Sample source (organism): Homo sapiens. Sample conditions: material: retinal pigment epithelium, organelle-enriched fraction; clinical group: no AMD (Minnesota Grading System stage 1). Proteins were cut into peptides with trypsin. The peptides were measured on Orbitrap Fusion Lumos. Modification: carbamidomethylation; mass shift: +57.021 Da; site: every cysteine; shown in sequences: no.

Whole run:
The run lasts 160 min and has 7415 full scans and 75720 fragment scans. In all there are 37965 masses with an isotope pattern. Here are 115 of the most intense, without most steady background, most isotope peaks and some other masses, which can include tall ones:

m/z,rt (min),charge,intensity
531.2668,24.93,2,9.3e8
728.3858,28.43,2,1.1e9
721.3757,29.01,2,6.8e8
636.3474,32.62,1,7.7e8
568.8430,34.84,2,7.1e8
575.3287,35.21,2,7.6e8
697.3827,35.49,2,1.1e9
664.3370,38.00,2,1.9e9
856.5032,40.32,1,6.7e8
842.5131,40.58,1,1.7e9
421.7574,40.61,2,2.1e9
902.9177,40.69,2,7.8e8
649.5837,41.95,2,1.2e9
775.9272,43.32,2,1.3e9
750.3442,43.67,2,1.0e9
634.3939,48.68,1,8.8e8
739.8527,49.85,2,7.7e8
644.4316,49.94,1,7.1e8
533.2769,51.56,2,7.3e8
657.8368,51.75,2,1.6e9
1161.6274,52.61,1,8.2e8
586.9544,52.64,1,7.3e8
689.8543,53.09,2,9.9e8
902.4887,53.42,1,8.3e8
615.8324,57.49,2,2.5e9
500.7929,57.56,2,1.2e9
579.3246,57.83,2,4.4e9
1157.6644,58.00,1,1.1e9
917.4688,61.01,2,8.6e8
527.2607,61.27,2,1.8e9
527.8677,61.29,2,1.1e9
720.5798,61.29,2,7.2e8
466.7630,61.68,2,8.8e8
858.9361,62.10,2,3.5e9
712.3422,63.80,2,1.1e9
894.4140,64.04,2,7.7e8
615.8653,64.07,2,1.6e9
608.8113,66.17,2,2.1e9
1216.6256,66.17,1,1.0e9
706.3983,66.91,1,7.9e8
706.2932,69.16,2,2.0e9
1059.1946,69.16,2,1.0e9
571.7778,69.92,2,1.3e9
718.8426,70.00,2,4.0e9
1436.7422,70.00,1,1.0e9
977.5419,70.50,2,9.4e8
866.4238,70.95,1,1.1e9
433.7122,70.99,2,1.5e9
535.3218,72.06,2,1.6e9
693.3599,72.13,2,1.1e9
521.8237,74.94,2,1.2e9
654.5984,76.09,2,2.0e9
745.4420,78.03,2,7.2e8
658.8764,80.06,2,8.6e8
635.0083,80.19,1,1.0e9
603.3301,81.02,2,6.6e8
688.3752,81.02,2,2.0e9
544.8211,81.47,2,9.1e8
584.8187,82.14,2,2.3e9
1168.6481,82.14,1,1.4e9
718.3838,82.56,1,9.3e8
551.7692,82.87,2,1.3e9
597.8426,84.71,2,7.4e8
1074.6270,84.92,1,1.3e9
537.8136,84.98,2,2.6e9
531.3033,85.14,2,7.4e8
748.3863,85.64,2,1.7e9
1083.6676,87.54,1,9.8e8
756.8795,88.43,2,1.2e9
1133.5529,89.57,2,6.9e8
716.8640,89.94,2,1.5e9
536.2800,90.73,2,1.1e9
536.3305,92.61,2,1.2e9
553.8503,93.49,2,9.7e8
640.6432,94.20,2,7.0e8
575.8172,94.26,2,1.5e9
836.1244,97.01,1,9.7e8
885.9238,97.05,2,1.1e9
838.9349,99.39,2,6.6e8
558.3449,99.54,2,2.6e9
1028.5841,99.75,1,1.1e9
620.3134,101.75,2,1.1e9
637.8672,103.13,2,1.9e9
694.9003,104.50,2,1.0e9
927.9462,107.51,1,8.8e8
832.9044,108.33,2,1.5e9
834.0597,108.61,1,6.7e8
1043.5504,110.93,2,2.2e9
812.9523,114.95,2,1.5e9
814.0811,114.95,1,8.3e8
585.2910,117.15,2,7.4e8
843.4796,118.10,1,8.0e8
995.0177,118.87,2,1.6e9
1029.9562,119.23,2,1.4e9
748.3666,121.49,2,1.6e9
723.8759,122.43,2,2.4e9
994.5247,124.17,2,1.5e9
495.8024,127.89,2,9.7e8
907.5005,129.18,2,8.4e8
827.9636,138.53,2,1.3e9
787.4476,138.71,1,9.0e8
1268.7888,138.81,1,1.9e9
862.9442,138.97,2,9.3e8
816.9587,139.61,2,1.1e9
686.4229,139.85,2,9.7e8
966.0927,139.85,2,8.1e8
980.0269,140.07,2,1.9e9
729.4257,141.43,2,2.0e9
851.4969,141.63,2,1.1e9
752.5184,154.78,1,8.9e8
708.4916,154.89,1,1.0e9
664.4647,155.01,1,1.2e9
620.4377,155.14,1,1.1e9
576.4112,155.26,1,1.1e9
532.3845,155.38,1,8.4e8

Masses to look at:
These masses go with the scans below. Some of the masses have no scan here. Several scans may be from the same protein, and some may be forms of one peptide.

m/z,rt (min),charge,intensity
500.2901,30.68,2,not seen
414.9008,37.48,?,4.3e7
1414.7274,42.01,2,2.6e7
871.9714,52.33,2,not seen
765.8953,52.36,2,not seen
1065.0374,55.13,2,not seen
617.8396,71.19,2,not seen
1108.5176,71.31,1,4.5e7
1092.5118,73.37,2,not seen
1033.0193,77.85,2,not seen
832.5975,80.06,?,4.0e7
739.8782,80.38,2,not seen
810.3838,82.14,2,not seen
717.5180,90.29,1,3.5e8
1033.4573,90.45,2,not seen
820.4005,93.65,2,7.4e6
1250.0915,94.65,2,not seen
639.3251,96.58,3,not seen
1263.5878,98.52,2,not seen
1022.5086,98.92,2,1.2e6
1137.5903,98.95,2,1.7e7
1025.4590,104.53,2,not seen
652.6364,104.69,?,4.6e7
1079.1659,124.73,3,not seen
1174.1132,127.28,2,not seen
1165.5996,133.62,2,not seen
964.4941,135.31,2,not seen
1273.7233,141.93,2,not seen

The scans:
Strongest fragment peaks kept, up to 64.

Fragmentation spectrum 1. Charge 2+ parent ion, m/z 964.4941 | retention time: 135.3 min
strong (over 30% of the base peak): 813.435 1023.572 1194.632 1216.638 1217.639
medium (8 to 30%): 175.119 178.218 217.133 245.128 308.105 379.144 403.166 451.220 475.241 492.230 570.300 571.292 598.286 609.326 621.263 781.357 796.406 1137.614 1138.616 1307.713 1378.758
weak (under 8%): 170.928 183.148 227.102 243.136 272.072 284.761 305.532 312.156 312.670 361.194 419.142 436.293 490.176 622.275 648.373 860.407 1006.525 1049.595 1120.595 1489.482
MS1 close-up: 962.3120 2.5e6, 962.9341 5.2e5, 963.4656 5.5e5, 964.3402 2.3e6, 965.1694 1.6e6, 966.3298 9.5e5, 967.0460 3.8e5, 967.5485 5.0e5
Rank 1: LECFALGNPIPQINWR 99%
Protein: Contactin-3 (CNTN3, Q9P232)
What each peak is: 175.119 = y1 | 243.136 = b2 | 308.105 = int(CF) | 361.194 = y2 | 379.144 = int(CFA) | 403.166 = b3 | 475.241 = y3 | 492.230 = int(CFAL) | 571.292 = y4-NH3 | 621.263 = b5 | 796.406 = y6-NH3 | 813.435 = y6 | 1023.572 = y8 | 1120.595 = y9-NH3 | 1137.614 = y9 | 1138.616 = y9 13C | 1194.632 = y10 | 1307.713 = y11 | 1378.758 = y12

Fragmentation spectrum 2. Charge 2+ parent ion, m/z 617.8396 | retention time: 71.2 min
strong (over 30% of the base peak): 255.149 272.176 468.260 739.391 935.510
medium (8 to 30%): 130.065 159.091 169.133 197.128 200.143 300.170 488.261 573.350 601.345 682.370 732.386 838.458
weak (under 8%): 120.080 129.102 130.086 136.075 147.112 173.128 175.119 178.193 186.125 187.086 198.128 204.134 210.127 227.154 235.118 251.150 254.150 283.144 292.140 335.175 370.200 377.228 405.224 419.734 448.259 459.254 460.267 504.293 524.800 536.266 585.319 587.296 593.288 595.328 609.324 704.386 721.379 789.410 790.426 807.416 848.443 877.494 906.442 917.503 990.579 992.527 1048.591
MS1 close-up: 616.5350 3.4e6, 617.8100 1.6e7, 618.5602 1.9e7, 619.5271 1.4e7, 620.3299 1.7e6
Rank 1: WLPVGPHIMGK 99%
Protein: Thiol S-methyltransferase TMT1B (TMT1B, Q6UX53)
What each peak is: 129.102 = y1-H2O | 130.086 = y1-NH3 | 147.112 = y1 | 159.091 = Imm-W | 169.133 = int(PV-CO) | 186.125 = y2-H2O | 197.128 = int(PV) | 204.134 = y2 | 235.118 = int(PH) | 251.150 = int(HI) | 254.150 = int(PVG) | 272.176 = a2 | 292.140 = int(GPH) | 300.170 = b2 | 335.175 = y3 | 370.200 = y7^2 | 405.224 = int(GPHI) | 419.734 = y8^2 | 448.259 = y4 | 468.260 = y9^2 | 488.261 = int(PVGPH) | 524.800 = y10^2 | 536.266 = int(PHIMG) | 585.319 = y5 | 601.345 = int(PVGPHI) | 609.324 = p-NH3^2 | 682.370 = y6 | 739.391 = y7 | 838.458 = y8 | 935.510 = y9 | 1048.591 = y10

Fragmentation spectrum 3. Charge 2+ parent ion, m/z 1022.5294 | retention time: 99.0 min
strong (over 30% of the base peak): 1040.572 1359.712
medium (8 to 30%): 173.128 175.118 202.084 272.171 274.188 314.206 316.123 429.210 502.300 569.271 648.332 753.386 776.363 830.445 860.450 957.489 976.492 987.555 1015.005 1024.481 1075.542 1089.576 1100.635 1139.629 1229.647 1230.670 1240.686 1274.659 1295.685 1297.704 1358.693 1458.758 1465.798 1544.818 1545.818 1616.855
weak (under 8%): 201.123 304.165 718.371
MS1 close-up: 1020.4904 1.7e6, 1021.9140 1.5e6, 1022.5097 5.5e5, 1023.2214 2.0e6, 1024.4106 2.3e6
Rank 1: NSNLASVEELKEIDVEVR 99%
Protein: Pyruvate dehydrogenase E1 component subunit alpha, somatic form, mitochondrial (PDHA1, P08559)
What each peak is: 175.118 = y1 | 202.084 = b2 | 274.188 = y2 | 316.123 = b3 | 429.210 = b4 | 502.300 = y4 | 569.271 = b6-H2O | 987.555 = y8 | 1100.635 = y9 | 1358.693 = y11 | 1544.818 = y13 | 1545.818 = y13 13C

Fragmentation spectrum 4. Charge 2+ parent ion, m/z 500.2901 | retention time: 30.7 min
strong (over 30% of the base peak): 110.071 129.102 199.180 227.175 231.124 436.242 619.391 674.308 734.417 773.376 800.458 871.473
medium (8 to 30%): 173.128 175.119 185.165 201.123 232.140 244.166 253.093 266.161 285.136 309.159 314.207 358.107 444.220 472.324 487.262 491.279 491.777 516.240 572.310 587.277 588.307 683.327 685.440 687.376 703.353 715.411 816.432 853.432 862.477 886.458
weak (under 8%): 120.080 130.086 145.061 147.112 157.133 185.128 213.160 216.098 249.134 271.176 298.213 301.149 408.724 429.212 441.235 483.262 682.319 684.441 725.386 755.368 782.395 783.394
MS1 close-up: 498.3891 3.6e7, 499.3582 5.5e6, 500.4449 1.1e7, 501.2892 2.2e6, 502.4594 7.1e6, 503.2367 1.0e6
Rank 1: KHDFAIIR 99%
Protein: 2-oxoadipate dehydrogenase complex component E1 (DHTKD1, Q96HY7)
What each peak is: 110.071 = Imm-H | 120.080 = Imm-F | 175.119 = y1 | 249.134 = b2-NH3 | 266.161 = b2 | 271.176 = y2-NH3 | 298.213 = int(AII) | 436.242 = y7^2 | 472.324 = y4 | 491.777 = p-NH3^2 | 619.391 = y5 | 734.417 = y6 | 871.473 = y7

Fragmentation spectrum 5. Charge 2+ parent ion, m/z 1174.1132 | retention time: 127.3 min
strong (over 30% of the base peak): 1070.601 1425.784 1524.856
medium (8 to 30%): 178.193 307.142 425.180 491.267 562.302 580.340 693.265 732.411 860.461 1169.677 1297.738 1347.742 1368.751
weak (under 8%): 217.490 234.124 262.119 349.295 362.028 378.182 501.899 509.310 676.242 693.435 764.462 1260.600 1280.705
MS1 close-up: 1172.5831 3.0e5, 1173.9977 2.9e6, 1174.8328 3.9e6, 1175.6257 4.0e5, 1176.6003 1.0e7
Rank 1: NFYGGNGIVGAQVPLGAGIALACK 99%
Protein: Pyruvate dehydrogenase E1 component subunit alpha, somatic form, mitochondrial (PDHA1, P08559)
What each peak is: 234.124 = a2 | 262.119 = b2 | 307.142 = y2 | 378.182 = y3 | 425.180 = b3 | 491.267 = y4 | 509.310 = int(PLGAGI) | 562.302 = y5 | 693.265 = b7-NH3 | 732.411 = y7 | 860.461 = y9 | 1070.601 = y11 | 1169.677 = y12 | 1260.600 = b13-NH3 | 1280.705 = y13-NH3 | 1297.738 = y13 | 1368.751 = y14 | 1425.784 = y15 | 1524.856 = y16

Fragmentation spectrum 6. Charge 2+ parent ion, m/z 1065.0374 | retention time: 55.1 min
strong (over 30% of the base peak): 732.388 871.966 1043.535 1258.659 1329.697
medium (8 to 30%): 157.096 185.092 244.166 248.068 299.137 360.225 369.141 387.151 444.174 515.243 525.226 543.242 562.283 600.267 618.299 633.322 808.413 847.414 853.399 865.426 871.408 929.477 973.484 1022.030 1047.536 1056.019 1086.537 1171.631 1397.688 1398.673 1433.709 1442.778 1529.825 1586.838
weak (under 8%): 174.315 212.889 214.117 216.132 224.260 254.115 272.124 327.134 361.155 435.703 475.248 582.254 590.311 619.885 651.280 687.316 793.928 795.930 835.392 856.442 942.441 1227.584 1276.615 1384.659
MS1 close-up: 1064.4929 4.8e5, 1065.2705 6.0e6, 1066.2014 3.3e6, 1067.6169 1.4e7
Rank 1: SPSN[+0.9840]GVGSLASKPVDVASDNVK 99%
Protein: Trimeric intracellular cation channel type B (TMEM38B, Q9NVV0)
What each peak is: 157.096 = a2 | 185.092 = b2 | 214.117 = int(NV) | 254.115 = b3-H2O | 272.124 = b3 | 360.225 = y3 | 369.141 = b4-H2O | 387.151 = b4 | 444.174 = b5 | 475.248 = y4 | 515.243 = a6 | 525.226 = b6-H2O | 543.242 = b6 | 562.283 = y5 | 582.254 = b7-H2O | 600.267 = b7 | 633.322 = y6 | 732.388 = y7 | 793.928 = y16^2 | 847.414 = y8 | 853.399 = b10-H2O | 871.408 = b10 | 871.966 = y18^2 | 929.477 = y19^2 | 942.441 = b20^2 | 1043.535 = y10 | 1056.019 = p-H2O^2 | 1086.537 = b12 | 1171.631 = y11 | 1258.659 = y12 | 1329.697 = y13 | 1397.688 = b15 | 1442.778 = y14 | 1529.825 = y15 | 1586.838 = y16

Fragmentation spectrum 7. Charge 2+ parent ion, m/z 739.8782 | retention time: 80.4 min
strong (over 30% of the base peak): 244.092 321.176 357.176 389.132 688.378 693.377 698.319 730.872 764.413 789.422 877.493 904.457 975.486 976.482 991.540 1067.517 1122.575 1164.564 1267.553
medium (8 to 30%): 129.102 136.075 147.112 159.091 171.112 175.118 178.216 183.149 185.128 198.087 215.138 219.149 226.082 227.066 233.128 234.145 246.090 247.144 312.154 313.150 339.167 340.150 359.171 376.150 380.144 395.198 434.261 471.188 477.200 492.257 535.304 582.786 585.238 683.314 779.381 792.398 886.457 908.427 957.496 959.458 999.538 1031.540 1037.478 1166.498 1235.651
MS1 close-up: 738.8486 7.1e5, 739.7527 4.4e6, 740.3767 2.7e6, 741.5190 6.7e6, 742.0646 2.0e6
Rank 1: QDLMNIAGTTLSSK 99%
Protein: T-complex protein 1 subunit beta (CCT2, P78371)
What each peak is: 129.102 = y1-H2O | 147.112 = y1 | 185.128 = int(IA) | 215.138 = int(TL) | 226.082 = b2-H2O | 227.066 = b2-NH3 | 234.145 = y2 | 244.092 = b2 | 246.090 = int(MN) | 321.176 = y3 | 339.167 = b3-H2O | 340.150 = b3-NH3 | 357.176 = b3 | 359.171 = int(LMN) | 434.261 = y4 | 471.188 = b4-NH3 | 535.304 = y5 | 585.238 = b5-NH3 | 693.377 = y7 | 698.319 = b6-NH3 | 730.872 = p-H2O^2 | 764.413 = y8 | 877.493 = y9 | 991.540 = y10 | 1122.575 = y11 | 1235.651 = y12

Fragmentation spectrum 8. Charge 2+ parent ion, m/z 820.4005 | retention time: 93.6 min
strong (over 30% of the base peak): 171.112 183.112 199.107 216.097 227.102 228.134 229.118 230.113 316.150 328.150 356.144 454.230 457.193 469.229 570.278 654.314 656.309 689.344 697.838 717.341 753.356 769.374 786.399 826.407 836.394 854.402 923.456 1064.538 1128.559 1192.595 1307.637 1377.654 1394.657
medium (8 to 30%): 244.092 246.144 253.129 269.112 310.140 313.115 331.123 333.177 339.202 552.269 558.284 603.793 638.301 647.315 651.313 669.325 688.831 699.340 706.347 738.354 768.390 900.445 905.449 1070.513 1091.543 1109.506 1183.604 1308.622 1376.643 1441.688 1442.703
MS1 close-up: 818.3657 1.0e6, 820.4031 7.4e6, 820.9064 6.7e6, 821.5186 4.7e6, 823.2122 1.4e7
Rank 1: TPEELFHPLGADSQV 98%
Protein: Solute carrier family 2, facilitated glucose transporter member 1 (SLC2A1, P11166)
What each peak is: 171.112 = a2 | 199.107 = b2 | 216.097 = int(SQ) | 227.102 = int(PE) | 228.134 = y2-H2O | 229.118 = y2-NH3 | 244.092 = int(GAD) | 246.144 = y2 | 310.140 = b3-H2O | 313.115 = int(DSQ-H2O) | 316.150 = y3-NH3 | 328.150 = b3 | 331.123 = int(DSQ) | 333.177 = y3 | 339.202 = int(PLGA) | 356.144 = int(PEE) | 454.230 = int(PLGAD) | 457.193 = b4 | 469.229 = int(PEEL) | 552.269 = b5-H2O | 570.278 = b5 | 654.314 = b12^2 | 688.831 = b13-H2O^2 | 689.344 = y7 | 697.838 = b13^2 | 699.340 = b6-H2O | 717.341 = b6 | 753.356 = b14-NH3^2 | 768.390 = y8-H2O | 769.374 = y8-NH3 | 786.399 = y8 | 826.407 = a7 | 836.394 = b7-H2O | 854.402 = b7 | 905.449 = y9-H2O | 923.456 = y9 | 1064.538 = b9 | 1070.513 = y10 | 1183.604 = y11 | 1192.595 = b11 | 1307.637 = b12 | 1376.643 = b13-H2O | 1377.654 = b13-H2O 13C | 1394.657 = b13 | 1441.688 = y13 | 1442.703 = y13 13C

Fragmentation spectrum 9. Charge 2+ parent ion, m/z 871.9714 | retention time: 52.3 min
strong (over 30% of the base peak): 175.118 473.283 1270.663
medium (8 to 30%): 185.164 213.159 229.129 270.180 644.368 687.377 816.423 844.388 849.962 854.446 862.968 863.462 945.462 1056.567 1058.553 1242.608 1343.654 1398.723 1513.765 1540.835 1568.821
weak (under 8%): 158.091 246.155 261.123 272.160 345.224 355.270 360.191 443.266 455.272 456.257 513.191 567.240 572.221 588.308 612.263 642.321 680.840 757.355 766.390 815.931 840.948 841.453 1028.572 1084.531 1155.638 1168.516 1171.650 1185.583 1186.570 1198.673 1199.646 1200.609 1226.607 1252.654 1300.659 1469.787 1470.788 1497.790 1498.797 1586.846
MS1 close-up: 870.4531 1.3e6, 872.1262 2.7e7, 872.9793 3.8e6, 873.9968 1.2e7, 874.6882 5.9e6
Rank 1: LVGLTGTREEVDQVAR 99%
Protein: Protein SCO1 homolog, mitochondrial (SCO1, O75880)
What each peak is: 158.091 = y1-NH3 | 175.118 = y1 | 185.164 = a2 | 213.159 = b2 | 229.129 = y2-NH3 | 246.155 = y2 | 270.180 = b3 | 272.160 = int(GLT) | 345.224 = y3 | 455.272 = y4-H2O | 456.257 = y4-NH3 | 473.283 = y4 | 588.308 = y5 | 680.840 = y12^2 | 687.377 = y6 | 816.423 = y7 | 862.968 = p-H2O^2 | 863.462 = p-NH3^2 | 945.462 = y8 | 1028.572 = a10 | 1056.567 = b10 | 1084.531 = y9-NH3 | 1155.638 = b11 | 1185.583 = y10-NH3 | 1242.608 = y11-NH3 | 1252.654 = b12-H2O | 1270.663 = b12 | 1343.654 = y12-NH3 | 1398.723 = b13 | 1469.787 = a14 | 1470.788 = a14 13C | 1497.790 = b14 | 1498.797 = b14 13C | 1513.765 = y14-NH3 | 1540.835 = a15 | 1568.821 = b15

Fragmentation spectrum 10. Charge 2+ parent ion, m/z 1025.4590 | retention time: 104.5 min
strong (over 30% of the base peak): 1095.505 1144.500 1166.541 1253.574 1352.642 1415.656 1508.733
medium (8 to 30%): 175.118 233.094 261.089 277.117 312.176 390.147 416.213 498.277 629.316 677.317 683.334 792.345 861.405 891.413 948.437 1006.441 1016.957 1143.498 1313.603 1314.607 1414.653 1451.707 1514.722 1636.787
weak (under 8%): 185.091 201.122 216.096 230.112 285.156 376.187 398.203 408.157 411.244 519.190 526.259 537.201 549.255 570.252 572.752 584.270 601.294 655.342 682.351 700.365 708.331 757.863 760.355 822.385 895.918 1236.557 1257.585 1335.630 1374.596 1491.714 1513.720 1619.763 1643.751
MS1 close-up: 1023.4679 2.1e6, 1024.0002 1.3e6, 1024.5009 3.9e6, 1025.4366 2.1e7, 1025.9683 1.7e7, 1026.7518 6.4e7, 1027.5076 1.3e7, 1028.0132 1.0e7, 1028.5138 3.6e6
Rank 1: EMFEVTGLHDVDQGWMR 99%
Protein: Chitinase domain-containing protein 1 (CHID1, Q9BWS9)
What each peak is: 175.118 = y1 | 233.094 = a2 | 261.089 = b2 | 376.187 = int(FEV) | 390.147 = b3-H2O | 408.157 = b3 | 519.190 = b4-H2O | 537.201 = b4 | 549.255 = y4 | 677.317 = y5 | 792.345 = y6 | 891.413 = y7 | 1006.441 = y8 | 1143.498 = y9 | 1144.500 = y9 13C | 1313.603 = y11 | 1414.653 = y12 | 1513.720 = y13

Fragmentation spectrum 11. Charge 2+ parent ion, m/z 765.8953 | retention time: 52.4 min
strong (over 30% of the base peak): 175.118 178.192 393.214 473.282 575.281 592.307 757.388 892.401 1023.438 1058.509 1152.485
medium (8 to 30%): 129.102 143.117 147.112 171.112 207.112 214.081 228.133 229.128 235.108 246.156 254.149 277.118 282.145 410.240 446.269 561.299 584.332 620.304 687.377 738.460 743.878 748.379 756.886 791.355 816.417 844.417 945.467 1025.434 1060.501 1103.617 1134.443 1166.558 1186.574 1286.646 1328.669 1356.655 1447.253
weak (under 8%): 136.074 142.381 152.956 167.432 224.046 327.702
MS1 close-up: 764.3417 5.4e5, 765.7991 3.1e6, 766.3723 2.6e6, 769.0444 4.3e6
Relative to scan 9, this peptide measures about 212.15 Da lighter. Recurring here: scan 9's y1, y2, y4, y6, y7 and y8. Shifted by that mass: that scan's b10 to 844.417 (b8 here), b12 to 1058.509 (b10 here), b13 to 1186.574 (b11 here), b15 to 1356.655 (b13 here).
Rank 1: GLTGTREEVDQVAR 99%
Protein: Protein SCO1 homolog, mitochondrial (SCO1, O75880)
What each peak is: 143.117 = a2 | 171.112 = b2 | 175.118 = y1 | 228.133 = int(QV) | 229.128 = y2-NH3 | 246.156 = y2 | 254.149 = b3-H2O | 473.282 = y4 | 687.377 = y6 | 756.886 = p-H2O^2 | 757.388 = p-NH3^2 | 816.417 = y7 | 844.417 = b8 | 945.467 = y8 | 1058.509 = b10 | 1186.574 = b11 | 1328.669 = a13 | 1356.655 = b13

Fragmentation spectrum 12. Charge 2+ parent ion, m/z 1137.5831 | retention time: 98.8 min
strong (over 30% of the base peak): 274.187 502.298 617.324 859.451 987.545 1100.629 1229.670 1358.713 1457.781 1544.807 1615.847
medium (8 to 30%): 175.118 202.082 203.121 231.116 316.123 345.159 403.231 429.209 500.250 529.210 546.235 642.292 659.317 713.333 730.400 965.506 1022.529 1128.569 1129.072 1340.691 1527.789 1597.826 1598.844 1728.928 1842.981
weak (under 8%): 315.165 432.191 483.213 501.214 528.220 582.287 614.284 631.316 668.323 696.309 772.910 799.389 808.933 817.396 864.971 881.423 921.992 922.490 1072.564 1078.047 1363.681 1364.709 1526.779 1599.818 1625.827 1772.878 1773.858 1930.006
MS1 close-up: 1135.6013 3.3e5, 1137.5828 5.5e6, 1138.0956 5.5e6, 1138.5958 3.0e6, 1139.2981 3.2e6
Compared with scan 3, this peptide measures about 230.11 Da heavier. The two peak together, so the shorter may have broken off the longer in the ion source. Shared peaks include scan 3's y1, y2, y4, y8, y9, y11 and y13. Moved by the same mass: that scan's b2 to 432.191 (b4 here), b3 to 546.235 (b5 here), b4 to 659.317 (b6 here).
Rank 1: MVNSNLASVEELKEIDVEVR 99%
Protein: Pyruvate dehydrogenase E1 component subunit alpha, somatic form, mitochondrial (PDHA1, P08559)
What each peak is: 175.118 = y1 | 202.082 = int(NS) | 203.121 = a2 | 231.116 = b2 | 274.187 = y2 | 315.165 = int(SNL) | 316.123 = int(NSN) | 345.159 = b3 | 403.231 = y3 | 429.209 = int(NSNL) | 432.191 = b4 | 502.298 = y4 | 528.220 = b5-H2O | 529.210 = b5-NH3 | 546.235 = b5 | 617.324 = y5 | 642.292 = b6-NH3 | 659.317 = b6 | 713.333 = b7-NH3 | 730.400 = y6 | 772.910 = y13^2 | 859.451 = y7 | 864.971 = y15^2 | 921.992 = y16^2 | 922.490 = y16^2 13C | 965.506 = y17^2 | 987.545 = y8 | 1022.529 = y18^2 | 1100.629 = y9 | 1128.569 = p-H2O^2 | 1129.072 = p-NH3^2 | 1229.670 = y10 | 1340.691 = y11-H2O | 1358.713 = y11 | 1457.781 = y12 | 1527.789 = y13-NH3 | 1544.807 = y13 | 1597.826 = y14-H2O | 1615.847 = y14 | 1728.928 = y15 | 1772.878 = b16 | 1842.981 = y16 | 1930.006 = y17

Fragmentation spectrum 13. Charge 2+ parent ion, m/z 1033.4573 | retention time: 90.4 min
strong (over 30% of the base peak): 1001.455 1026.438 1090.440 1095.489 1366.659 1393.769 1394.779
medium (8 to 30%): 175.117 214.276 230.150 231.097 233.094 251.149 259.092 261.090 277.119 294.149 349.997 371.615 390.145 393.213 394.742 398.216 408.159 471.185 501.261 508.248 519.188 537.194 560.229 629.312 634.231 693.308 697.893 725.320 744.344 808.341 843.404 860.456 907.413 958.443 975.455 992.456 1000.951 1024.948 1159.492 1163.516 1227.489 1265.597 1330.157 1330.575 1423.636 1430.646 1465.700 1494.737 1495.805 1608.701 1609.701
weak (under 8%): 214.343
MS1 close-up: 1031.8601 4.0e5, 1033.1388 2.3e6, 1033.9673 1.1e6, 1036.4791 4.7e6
Against scan 10, the neutral mass is about 16.00 Da heavier. Recurring here: scan 10's b2, b3, b4 and y1. Moved by the same mass: scan 10's y5 to 693.308, y6 to 808.341, y12 to 1430.646.
Rank 1: EMFEVTGLHDVDQGWM[+15.9949]R 99%
Protein: Chitinase domain-containing protein 1 (CHID1, Q9BWS9)
What each peak is: 175.117 = y1 | 233.094 = a2 | 261.090 = b2 | 390.145 = b3-H2O | 408.159 = b3 | 519.188 = b4-H2O | 537.194 = b4 | 629.312 = y5-CH4SO | 693.308 = y5 | 808.341 = y6 | 843.404 = y7-CH4SO | 907.413 = b8 | 1001.455 = p-CH4SO^2 | 1024.948 = p-NH3^2 | 1095.489 = y9-CH4SO | 1159.492 = b10 | 1265.597 = y11-CH4SO | 1430.646 = y12 | 1465.700 = y13-CH4SO

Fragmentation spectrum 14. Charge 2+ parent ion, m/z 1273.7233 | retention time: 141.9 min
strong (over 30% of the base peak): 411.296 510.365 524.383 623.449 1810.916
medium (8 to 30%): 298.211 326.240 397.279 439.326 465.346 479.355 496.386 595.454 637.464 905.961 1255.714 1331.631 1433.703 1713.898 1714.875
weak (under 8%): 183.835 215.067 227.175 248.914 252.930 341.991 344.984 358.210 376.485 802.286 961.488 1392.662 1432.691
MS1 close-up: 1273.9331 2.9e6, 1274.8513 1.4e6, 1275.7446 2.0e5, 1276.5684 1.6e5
Rank 1: LLALLVIPPAITPGTDQLGMFTHK 90%
Protein: Chitinase domain-containing protein 1 (CHID1, Q9BWS9)
What each peak is: 227.175 = b2 | 298.211 = b3 | 397.279 = int(ALLV) | 411.296 = b4 | 439.326 = int(LLVI) | 496.386 = a5 | 524.383 = b5 | 595.454 = a6 | 623.449 = b6 | 905.961 = y17^2 | 961.488 = y8 | 1331.631 = y12 | 1432.691 = y13 | 1433.703 = y13 13C | 1810.916 = y17

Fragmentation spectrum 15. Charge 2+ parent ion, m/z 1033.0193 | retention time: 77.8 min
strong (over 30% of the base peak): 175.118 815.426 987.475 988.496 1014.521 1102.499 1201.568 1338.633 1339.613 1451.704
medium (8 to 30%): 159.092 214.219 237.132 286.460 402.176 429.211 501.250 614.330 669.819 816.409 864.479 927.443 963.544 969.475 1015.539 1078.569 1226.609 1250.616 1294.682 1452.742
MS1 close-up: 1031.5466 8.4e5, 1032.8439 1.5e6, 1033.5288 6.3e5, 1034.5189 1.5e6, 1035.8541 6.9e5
Rank 1: LVGCAIIHVN[+0.9840]GDSPEEVVR 90%
Protein: 2-oxoadipate dehydrogenase complex component E1 (DHTKD1, Q96HY7)
What each peak is: 175.118 = y1 | 237.132 = int(HV) | 501.250 = b5 | 614.330 = b6 | 669.819 = y12^2 | 815.426 = y7 | 864.479 = b8 | 963.544 = b9 | 969.475 = y9-H2O | 987.475 = y9 | 1078.569 = b10 | 1102.499 = y10 | 1201.568 = y11 | 1250.616 = b12 | 1338.633 = y12 | 1451.704 = y13

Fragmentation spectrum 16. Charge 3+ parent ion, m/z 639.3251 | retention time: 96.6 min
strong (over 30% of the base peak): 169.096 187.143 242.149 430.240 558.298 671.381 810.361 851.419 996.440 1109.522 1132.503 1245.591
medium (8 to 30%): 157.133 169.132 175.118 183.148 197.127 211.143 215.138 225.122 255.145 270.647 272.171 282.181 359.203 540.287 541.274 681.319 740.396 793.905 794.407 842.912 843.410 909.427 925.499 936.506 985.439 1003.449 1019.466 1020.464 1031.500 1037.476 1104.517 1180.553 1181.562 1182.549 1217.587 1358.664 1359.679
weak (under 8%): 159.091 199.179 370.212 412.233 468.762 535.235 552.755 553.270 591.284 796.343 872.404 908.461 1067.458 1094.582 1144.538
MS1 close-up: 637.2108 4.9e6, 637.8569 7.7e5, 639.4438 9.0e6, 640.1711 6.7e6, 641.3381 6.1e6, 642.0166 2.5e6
Rank 1: TLDSWRD[-18.0106]EFLIQASPR 60%; TLDS[-18.0106]WRDEFLIQASPR 15%; TLDSWRDE[-18.0106]FLIQASPR 10%; none of these 15%
These differ only in where the modification sits.
Protein: Ras-related protein Rab-7a (RAB7A, P51149)
What each peak is, assuming the first: 159.091 = Imm-W | 175.118 = y1 | 187.143 = a2 | 197.127 = b2-H2O | 215.138 = b2 | 242.149 = int(IQ) | 255.145 = y2-NH3 | 270.647 = y5-H2O^2 | 272.171 = y2 | 359.203 = y3 | 412.233 = y4-H2O | 430.240 = y4 | 540.287 = y5-H2O | 541.274 = y5-NH3 | 558.298 = y5 | 671.381 = y6 | 793.905 = y13^2 | 794.407 = y13^2 13C | 842.912 = y14-NH3^2 | 843.410 = y14-NH3^2 13C | 851.419 = y14^2 | 985.439 = b8 | 1132.503 = b9 | 1217.587 = a10 | 1245.591 = b10 | 1358.664 = b11

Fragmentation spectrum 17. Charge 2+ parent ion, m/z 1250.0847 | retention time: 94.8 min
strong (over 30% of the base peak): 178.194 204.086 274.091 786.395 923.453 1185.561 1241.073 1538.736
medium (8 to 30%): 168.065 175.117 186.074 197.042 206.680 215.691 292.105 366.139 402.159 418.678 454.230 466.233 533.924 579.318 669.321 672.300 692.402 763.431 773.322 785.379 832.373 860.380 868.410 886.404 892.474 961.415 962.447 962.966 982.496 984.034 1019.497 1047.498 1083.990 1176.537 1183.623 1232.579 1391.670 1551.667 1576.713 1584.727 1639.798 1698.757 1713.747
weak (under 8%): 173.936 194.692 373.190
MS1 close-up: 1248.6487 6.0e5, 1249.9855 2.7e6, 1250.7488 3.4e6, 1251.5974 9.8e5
Relative to scan 8, the neutral mass is about 859.37 Da heavier. Shared peaks include scan 8's y8, y9 and y11. Moved by the same mass, divided by the ion's charge: that scan's b6 to 1576.713 (b15 here), b7 to 1713.747 (b16 here), b12^2 to 1083.990 (b21^2 here).
Rank 1: Q[+0.9840]GGASQSDKTPEELFHPLGADSQV 85%; none of these 15%
Protein: Solute carrier family 2, facilitated glucose transporter member 1 (SLC2A1, P11166)
What each peak is: 402.159 = b5 | 454.230 = int(PLGAD) | 786.395 = y8 | 832.373 = a9 | 860.380 = b9 | 923.453 = y9 | 961.415 = b10 | 962.447 = b18^2 | 1083.990 = b21^2 | 1176.537 = y23-H2O^2 | 1183.623 = y11 | 1185.561 = y23^2 | 1241.073 = p-H2O^2 | 1538.736 = y14 | 1576.713 = b15 | 1639.798 = y15 | 1713.747 = b16

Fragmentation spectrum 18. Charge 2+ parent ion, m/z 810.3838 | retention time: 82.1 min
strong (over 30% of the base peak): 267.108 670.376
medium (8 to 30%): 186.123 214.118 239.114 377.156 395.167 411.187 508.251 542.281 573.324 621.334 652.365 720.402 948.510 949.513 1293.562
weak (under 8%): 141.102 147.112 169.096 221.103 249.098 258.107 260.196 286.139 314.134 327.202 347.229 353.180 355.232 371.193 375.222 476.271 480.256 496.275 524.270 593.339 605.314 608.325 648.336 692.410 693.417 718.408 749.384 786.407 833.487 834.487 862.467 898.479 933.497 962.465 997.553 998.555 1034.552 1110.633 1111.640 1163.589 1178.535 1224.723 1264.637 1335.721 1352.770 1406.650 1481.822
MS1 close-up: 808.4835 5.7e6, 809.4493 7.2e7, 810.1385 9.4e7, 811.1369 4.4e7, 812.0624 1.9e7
Rank 1: NVLDSEDEIEELSK 98%
Protein: Chitinase domain-containing protein 1 (CHID1, Q9BWS9)
What each peak is: 147.112 = y1 | 186.123 = a2 | 214.118 = b2 | 327.202 = b3 | 347.229 = y3 | 476.271 = y4 | 605.314 = y5 | 962.465 = y8 | 1178.535 = y10 | 1293.562 = y11 | 1406.650 = y12
Looks chimeric with: HEQILVLDPPTDLK [z=2] - 260.196 = y2 | 267.108 = b2 | 375.222 = y3 | 395.167 = b3 | 508.251 = b4 | 573.324 = y5 | 621.334 = b5 | 670.376 = y6 | 720.402 = b6 | 833.487 = b7 | 948.510 = b8 | 997.553 = y9 | 1110.633 = y10

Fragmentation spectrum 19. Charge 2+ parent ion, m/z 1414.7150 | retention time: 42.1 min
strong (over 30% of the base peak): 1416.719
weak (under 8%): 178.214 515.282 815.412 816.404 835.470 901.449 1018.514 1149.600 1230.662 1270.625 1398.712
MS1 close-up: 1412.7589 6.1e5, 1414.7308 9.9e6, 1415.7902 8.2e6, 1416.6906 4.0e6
Rank 1: AISEAGIFCLVNHVSFCYLIVLM[+15.9949]R 60%; none of these 40%
Protein: Nephrocystin-1 (NPHP1, O15259), if the peptide is right
What each peak is: 1230.662 = y9 | 1270.625 = y21-NH3^2 | 1398.712 = y11-H2O | 1416.719 = y11

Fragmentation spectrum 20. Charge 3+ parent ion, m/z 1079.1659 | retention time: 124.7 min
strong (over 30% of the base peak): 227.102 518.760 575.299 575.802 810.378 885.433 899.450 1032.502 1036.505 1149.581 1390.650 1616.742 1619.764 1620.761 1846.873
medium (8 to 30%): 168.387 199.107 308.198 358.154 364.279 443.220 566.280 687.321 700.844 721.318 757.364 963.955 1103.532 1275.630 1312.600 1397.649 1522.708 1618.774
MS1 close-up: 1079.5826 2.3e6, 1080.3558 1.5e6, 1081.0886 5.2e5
Rank 1: KEIEDAAQFATADPEPPLEELGYHIYSSD 90%
Protein: Pyruvate dehydrogenase E1 component subunit alpha, somatic form, mitochondrial (PDHA1, P08559)
What each peak is: 199.107 = int(PE-CO) | 227.102 = int(PE) | 308.198 = int(PPL) | 358.154 = int(GYH) | 443.220 = b8^2 | 566.280 = int(PPLEE) | 687.321 = b13-NH3^2 | 721.318 = y6 | 757.364 = b7 | 810.378 = y14^2 | 885.433 = b8 | 1032.502 = b9 | 1103.532 = b10 | 1275.630 = b12 | 1390.650 = b13 | 1522.708 = y13 | 1616.742 = b15 | 1619.764 = y14 | 1620.761 = y14 13C

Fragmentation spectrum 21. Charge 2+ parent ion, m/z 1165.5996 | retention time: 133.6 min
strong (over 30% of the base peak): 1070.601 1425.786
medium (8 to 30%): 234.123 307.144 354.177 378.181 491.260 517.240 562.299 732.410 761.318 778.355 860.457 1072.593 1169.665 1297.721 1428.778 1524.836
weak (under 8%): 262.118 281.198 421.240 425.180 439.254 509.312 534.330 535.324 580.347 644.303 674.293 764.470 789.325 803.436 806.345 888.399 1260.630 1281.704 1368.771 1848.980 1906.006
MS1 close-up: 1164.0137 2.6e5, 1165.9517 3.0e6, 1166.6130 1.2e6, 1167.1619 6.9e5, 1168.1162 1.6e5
Against scan 5, the neutral mass is about 17.03 Da lighter. The peaks in common include that scan's y7, y9, y11, y12, y13, y14, y15 and y16.
Rank 1: NFYGGN[-17.0265]GIVGAQVPLGAGIALACK 70%; none of these 30%
Protein: Pyruvate dehydrogenase E1 component subunit alpha, somatic form, mitochondrial (PDHA1, P08559), if the peptide is right
What each peak is: 234.123 = a2 | 262.118 = b2 | 307.144 = y2 | 378.181 = y3 | 425.180 = b3 | 491.260 = y4 | 562.299 = y5 | 732.410 = y7 | 789.325 = b8-NH3 | 803.436 = y8 | 806.345 = b8 | 860.457 = y9 | 888.399 = b9-NH3 | 1070.601 = y11 | 1169.665 = y12 | 1297.721 = y13 | 1368.771 = y14 | 1425.786 = y15 | 1524.836 = y16 | 1848.980 = y20 | 1906.006 = y21

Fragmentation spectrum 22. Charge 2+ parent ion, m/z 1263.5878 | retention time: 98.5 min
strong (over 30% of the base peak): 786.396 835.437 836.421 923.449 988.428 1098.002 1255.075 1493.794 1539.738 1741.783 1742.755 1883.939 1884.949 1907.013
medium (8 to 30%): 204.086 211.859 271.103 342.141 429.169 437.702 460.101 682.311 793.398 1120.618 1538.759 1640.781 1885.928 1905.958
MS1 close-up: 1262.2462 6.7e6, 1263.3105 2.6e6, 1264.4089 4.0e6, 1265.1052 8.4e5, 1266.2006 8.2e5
Rank 1: [+27.9949]-QGGASQSDKTPEELFHPLGADSQV 40%; none of these 60%
Protein: Solute carrier family 2, facilitated glucose transporter member 1 (SLC2A1, P11166), if the peptide is right
What each peak is: 271.103 = b3 | 342.141 = b4 | 429.169 = b5 | 786.396 = y8 | 923.449 = y9 | 988.428 = b10 | 1255.075 = p-NH3^2 | 1538.759 = y14

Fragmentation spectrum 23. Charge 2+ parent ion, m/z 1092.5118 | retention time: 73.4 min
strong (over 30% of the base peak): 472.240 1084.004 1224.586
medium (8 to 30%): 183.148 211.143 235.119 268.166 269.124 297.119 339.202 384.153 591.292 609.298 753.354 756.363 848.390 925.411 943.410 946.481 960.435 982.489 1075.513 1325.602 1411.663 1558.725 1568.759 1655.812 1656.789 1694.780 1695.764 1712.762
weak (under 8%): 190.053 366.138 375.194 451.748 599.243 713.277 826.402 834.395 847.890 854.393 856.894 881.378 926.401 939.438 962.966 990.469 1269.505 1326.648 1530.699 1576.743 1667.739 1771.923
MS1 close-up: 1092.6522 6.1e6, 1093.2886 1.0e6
Rank 1: QGGASQSDKTPEELFHPLGAD 90%
Protein: Solute carrier family 2, facilitated glucose transporter member 1 (SLC2A1, P11166)
What each peak is: 183.148 = int(PL-CO) | 211.143 = int(PL) | 235.119 = int(HP) | 268.166 = int(PLG) | 297.119 = b4-NH3 | 339.202 = int(PLGA) | 384.153 = b5-NH3 | 472.240 = y5 | 591.292 = y6-H2O | 599.243 = b7-NH3 | 609.298 = y6 | 713.277 = b8-H2O | 753.354 = int(PEELFH) | 756.363 = y7 | 847.890 = b16-H2O^2 | 848.390 = b16-NH3^2 | 856.894 = b16^2 | 943.410 = b10-NH3 | 960.435 = b10 | 990.469 = b19^2 | 1084.004 = p-NH3^2 | 1224.586 = y11 | 1568.759 = y14 | 1655.812 = y15 | 1694.780 = b16-H2O | 1695.764 = b16-NH3 | 1712.762 = b16

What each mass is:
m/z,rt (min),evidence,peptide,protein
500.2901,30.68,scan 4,KHDFAIIR,DHTKD1
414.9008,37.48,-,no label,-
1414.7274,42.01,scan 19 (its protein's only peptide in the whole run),AISEAGIFCLVNHVSFCYLIVLM[+15.9949]R (uncertain),"NPHP1, if the peptide is right (rests on one peptide)"
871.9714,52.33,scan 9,LVGLTGTREEVDQVAR,SCO1
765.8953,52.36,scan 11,GLTGTREEVDQVAR,SCO1
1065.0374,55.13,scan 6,SPSN[+0.9840]GVGSLASKPVDVASDNVK,TMEM38B
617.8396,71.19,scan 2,WLPVGPHIMGK,TMT1B
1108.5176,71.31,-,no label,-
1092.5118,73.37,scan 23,QGGASQSDKTPEELFHPLGAD,SLC2A1
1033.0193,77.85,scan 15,LVGCAIIHVN[+0.9840]GDSPEEVVR,DHTKD1
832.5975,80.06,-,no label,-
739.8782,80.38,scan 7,QDLMNIAGTTLSSK,CCT2
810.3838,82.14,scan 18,NVLDSEDEIEELSK,CHID1
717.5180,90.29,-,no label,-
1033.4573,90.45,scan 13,EMFEVTGLHDVDQGWM[+15.9949]R,CHID1
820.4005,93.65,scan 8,TPEELFHPLGADSQV,SLC2A1
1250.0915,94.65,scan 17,Q[+0.9840]GGASQSDKTPEELFHPLGADSQV,SLC2A1
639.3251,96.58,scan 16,TLDSWRD[-18.0106]EFLIQASPR (site uncertain),RAB7A
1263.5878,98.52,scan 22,[+27.9949]-QGGASQSDKTPEELFHPLGADSQV (only a guess),"SLC2A1, if the peptide is right"
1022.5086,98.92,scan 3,NSNLASVEELKEIDVEVR,PDHA1
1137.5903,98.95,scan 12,MVNSNLASVEELKEIDVEVR,PDHA1
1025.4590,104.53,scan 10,EMFEVTGLHDVDQGWMR,CHID1
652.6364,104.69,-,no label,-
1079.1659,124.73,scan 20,KEIEDAAQFATADPEPPLEELGYHIYSSD,PDHA1
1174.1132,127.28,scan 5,NFYGGNGIVGAQVPLGAGIALACK,PDHA1
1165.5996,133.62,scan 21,NFYGGN[-17.0265]GIVGAQVPLGAGIALACK (uncertain),"PDHA1, if the peptide is right"
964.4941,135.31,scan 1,LECFALGNPIPQINWR,CNTN3
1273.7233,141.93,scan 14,LLALLVIPPAITPGTDQLGMFTHK,CHID1

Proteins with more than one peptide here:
- Scans 3, 5, 12 and 20: 4 peptides of Pyruvate dehydrogenase E1 component subunit alpha, somatic form, mitochondrial (PDHA1, P08559). These scans cover residues 159-182 and 324-372 of its 390 residues. Scan 21 may belong here too.
- Scans 4 and 15: 2 peptides of 2-oxoadipate dehydrogenase complex component E1 (DHTKD1, Q96HY7). These scans cover residues 389-407 and 827-834 of its 919 residues.
- Scans 8, 17 and 23: 3 peptides of Solute carrier family 2, facilitated glucose transporter member 1 (SLC2A1, P11166). These scans cover residues 469-492 of its 492 residues. Scan 22 may belong here too.
- Scans 9 and 11: 2 peptides of Protein SCO1 homolog, mitochondrial (SCO1, O75880). These scans cover residues 224-239 of its 301 residues.
- Scans 10, 13, 14 and 18: 3 peptides of Chitinase domain-containing protein 1 (CHID1, Q9BWS9). These scans cover residues 119-135, 162-175 and 221-244 of its 393 residues.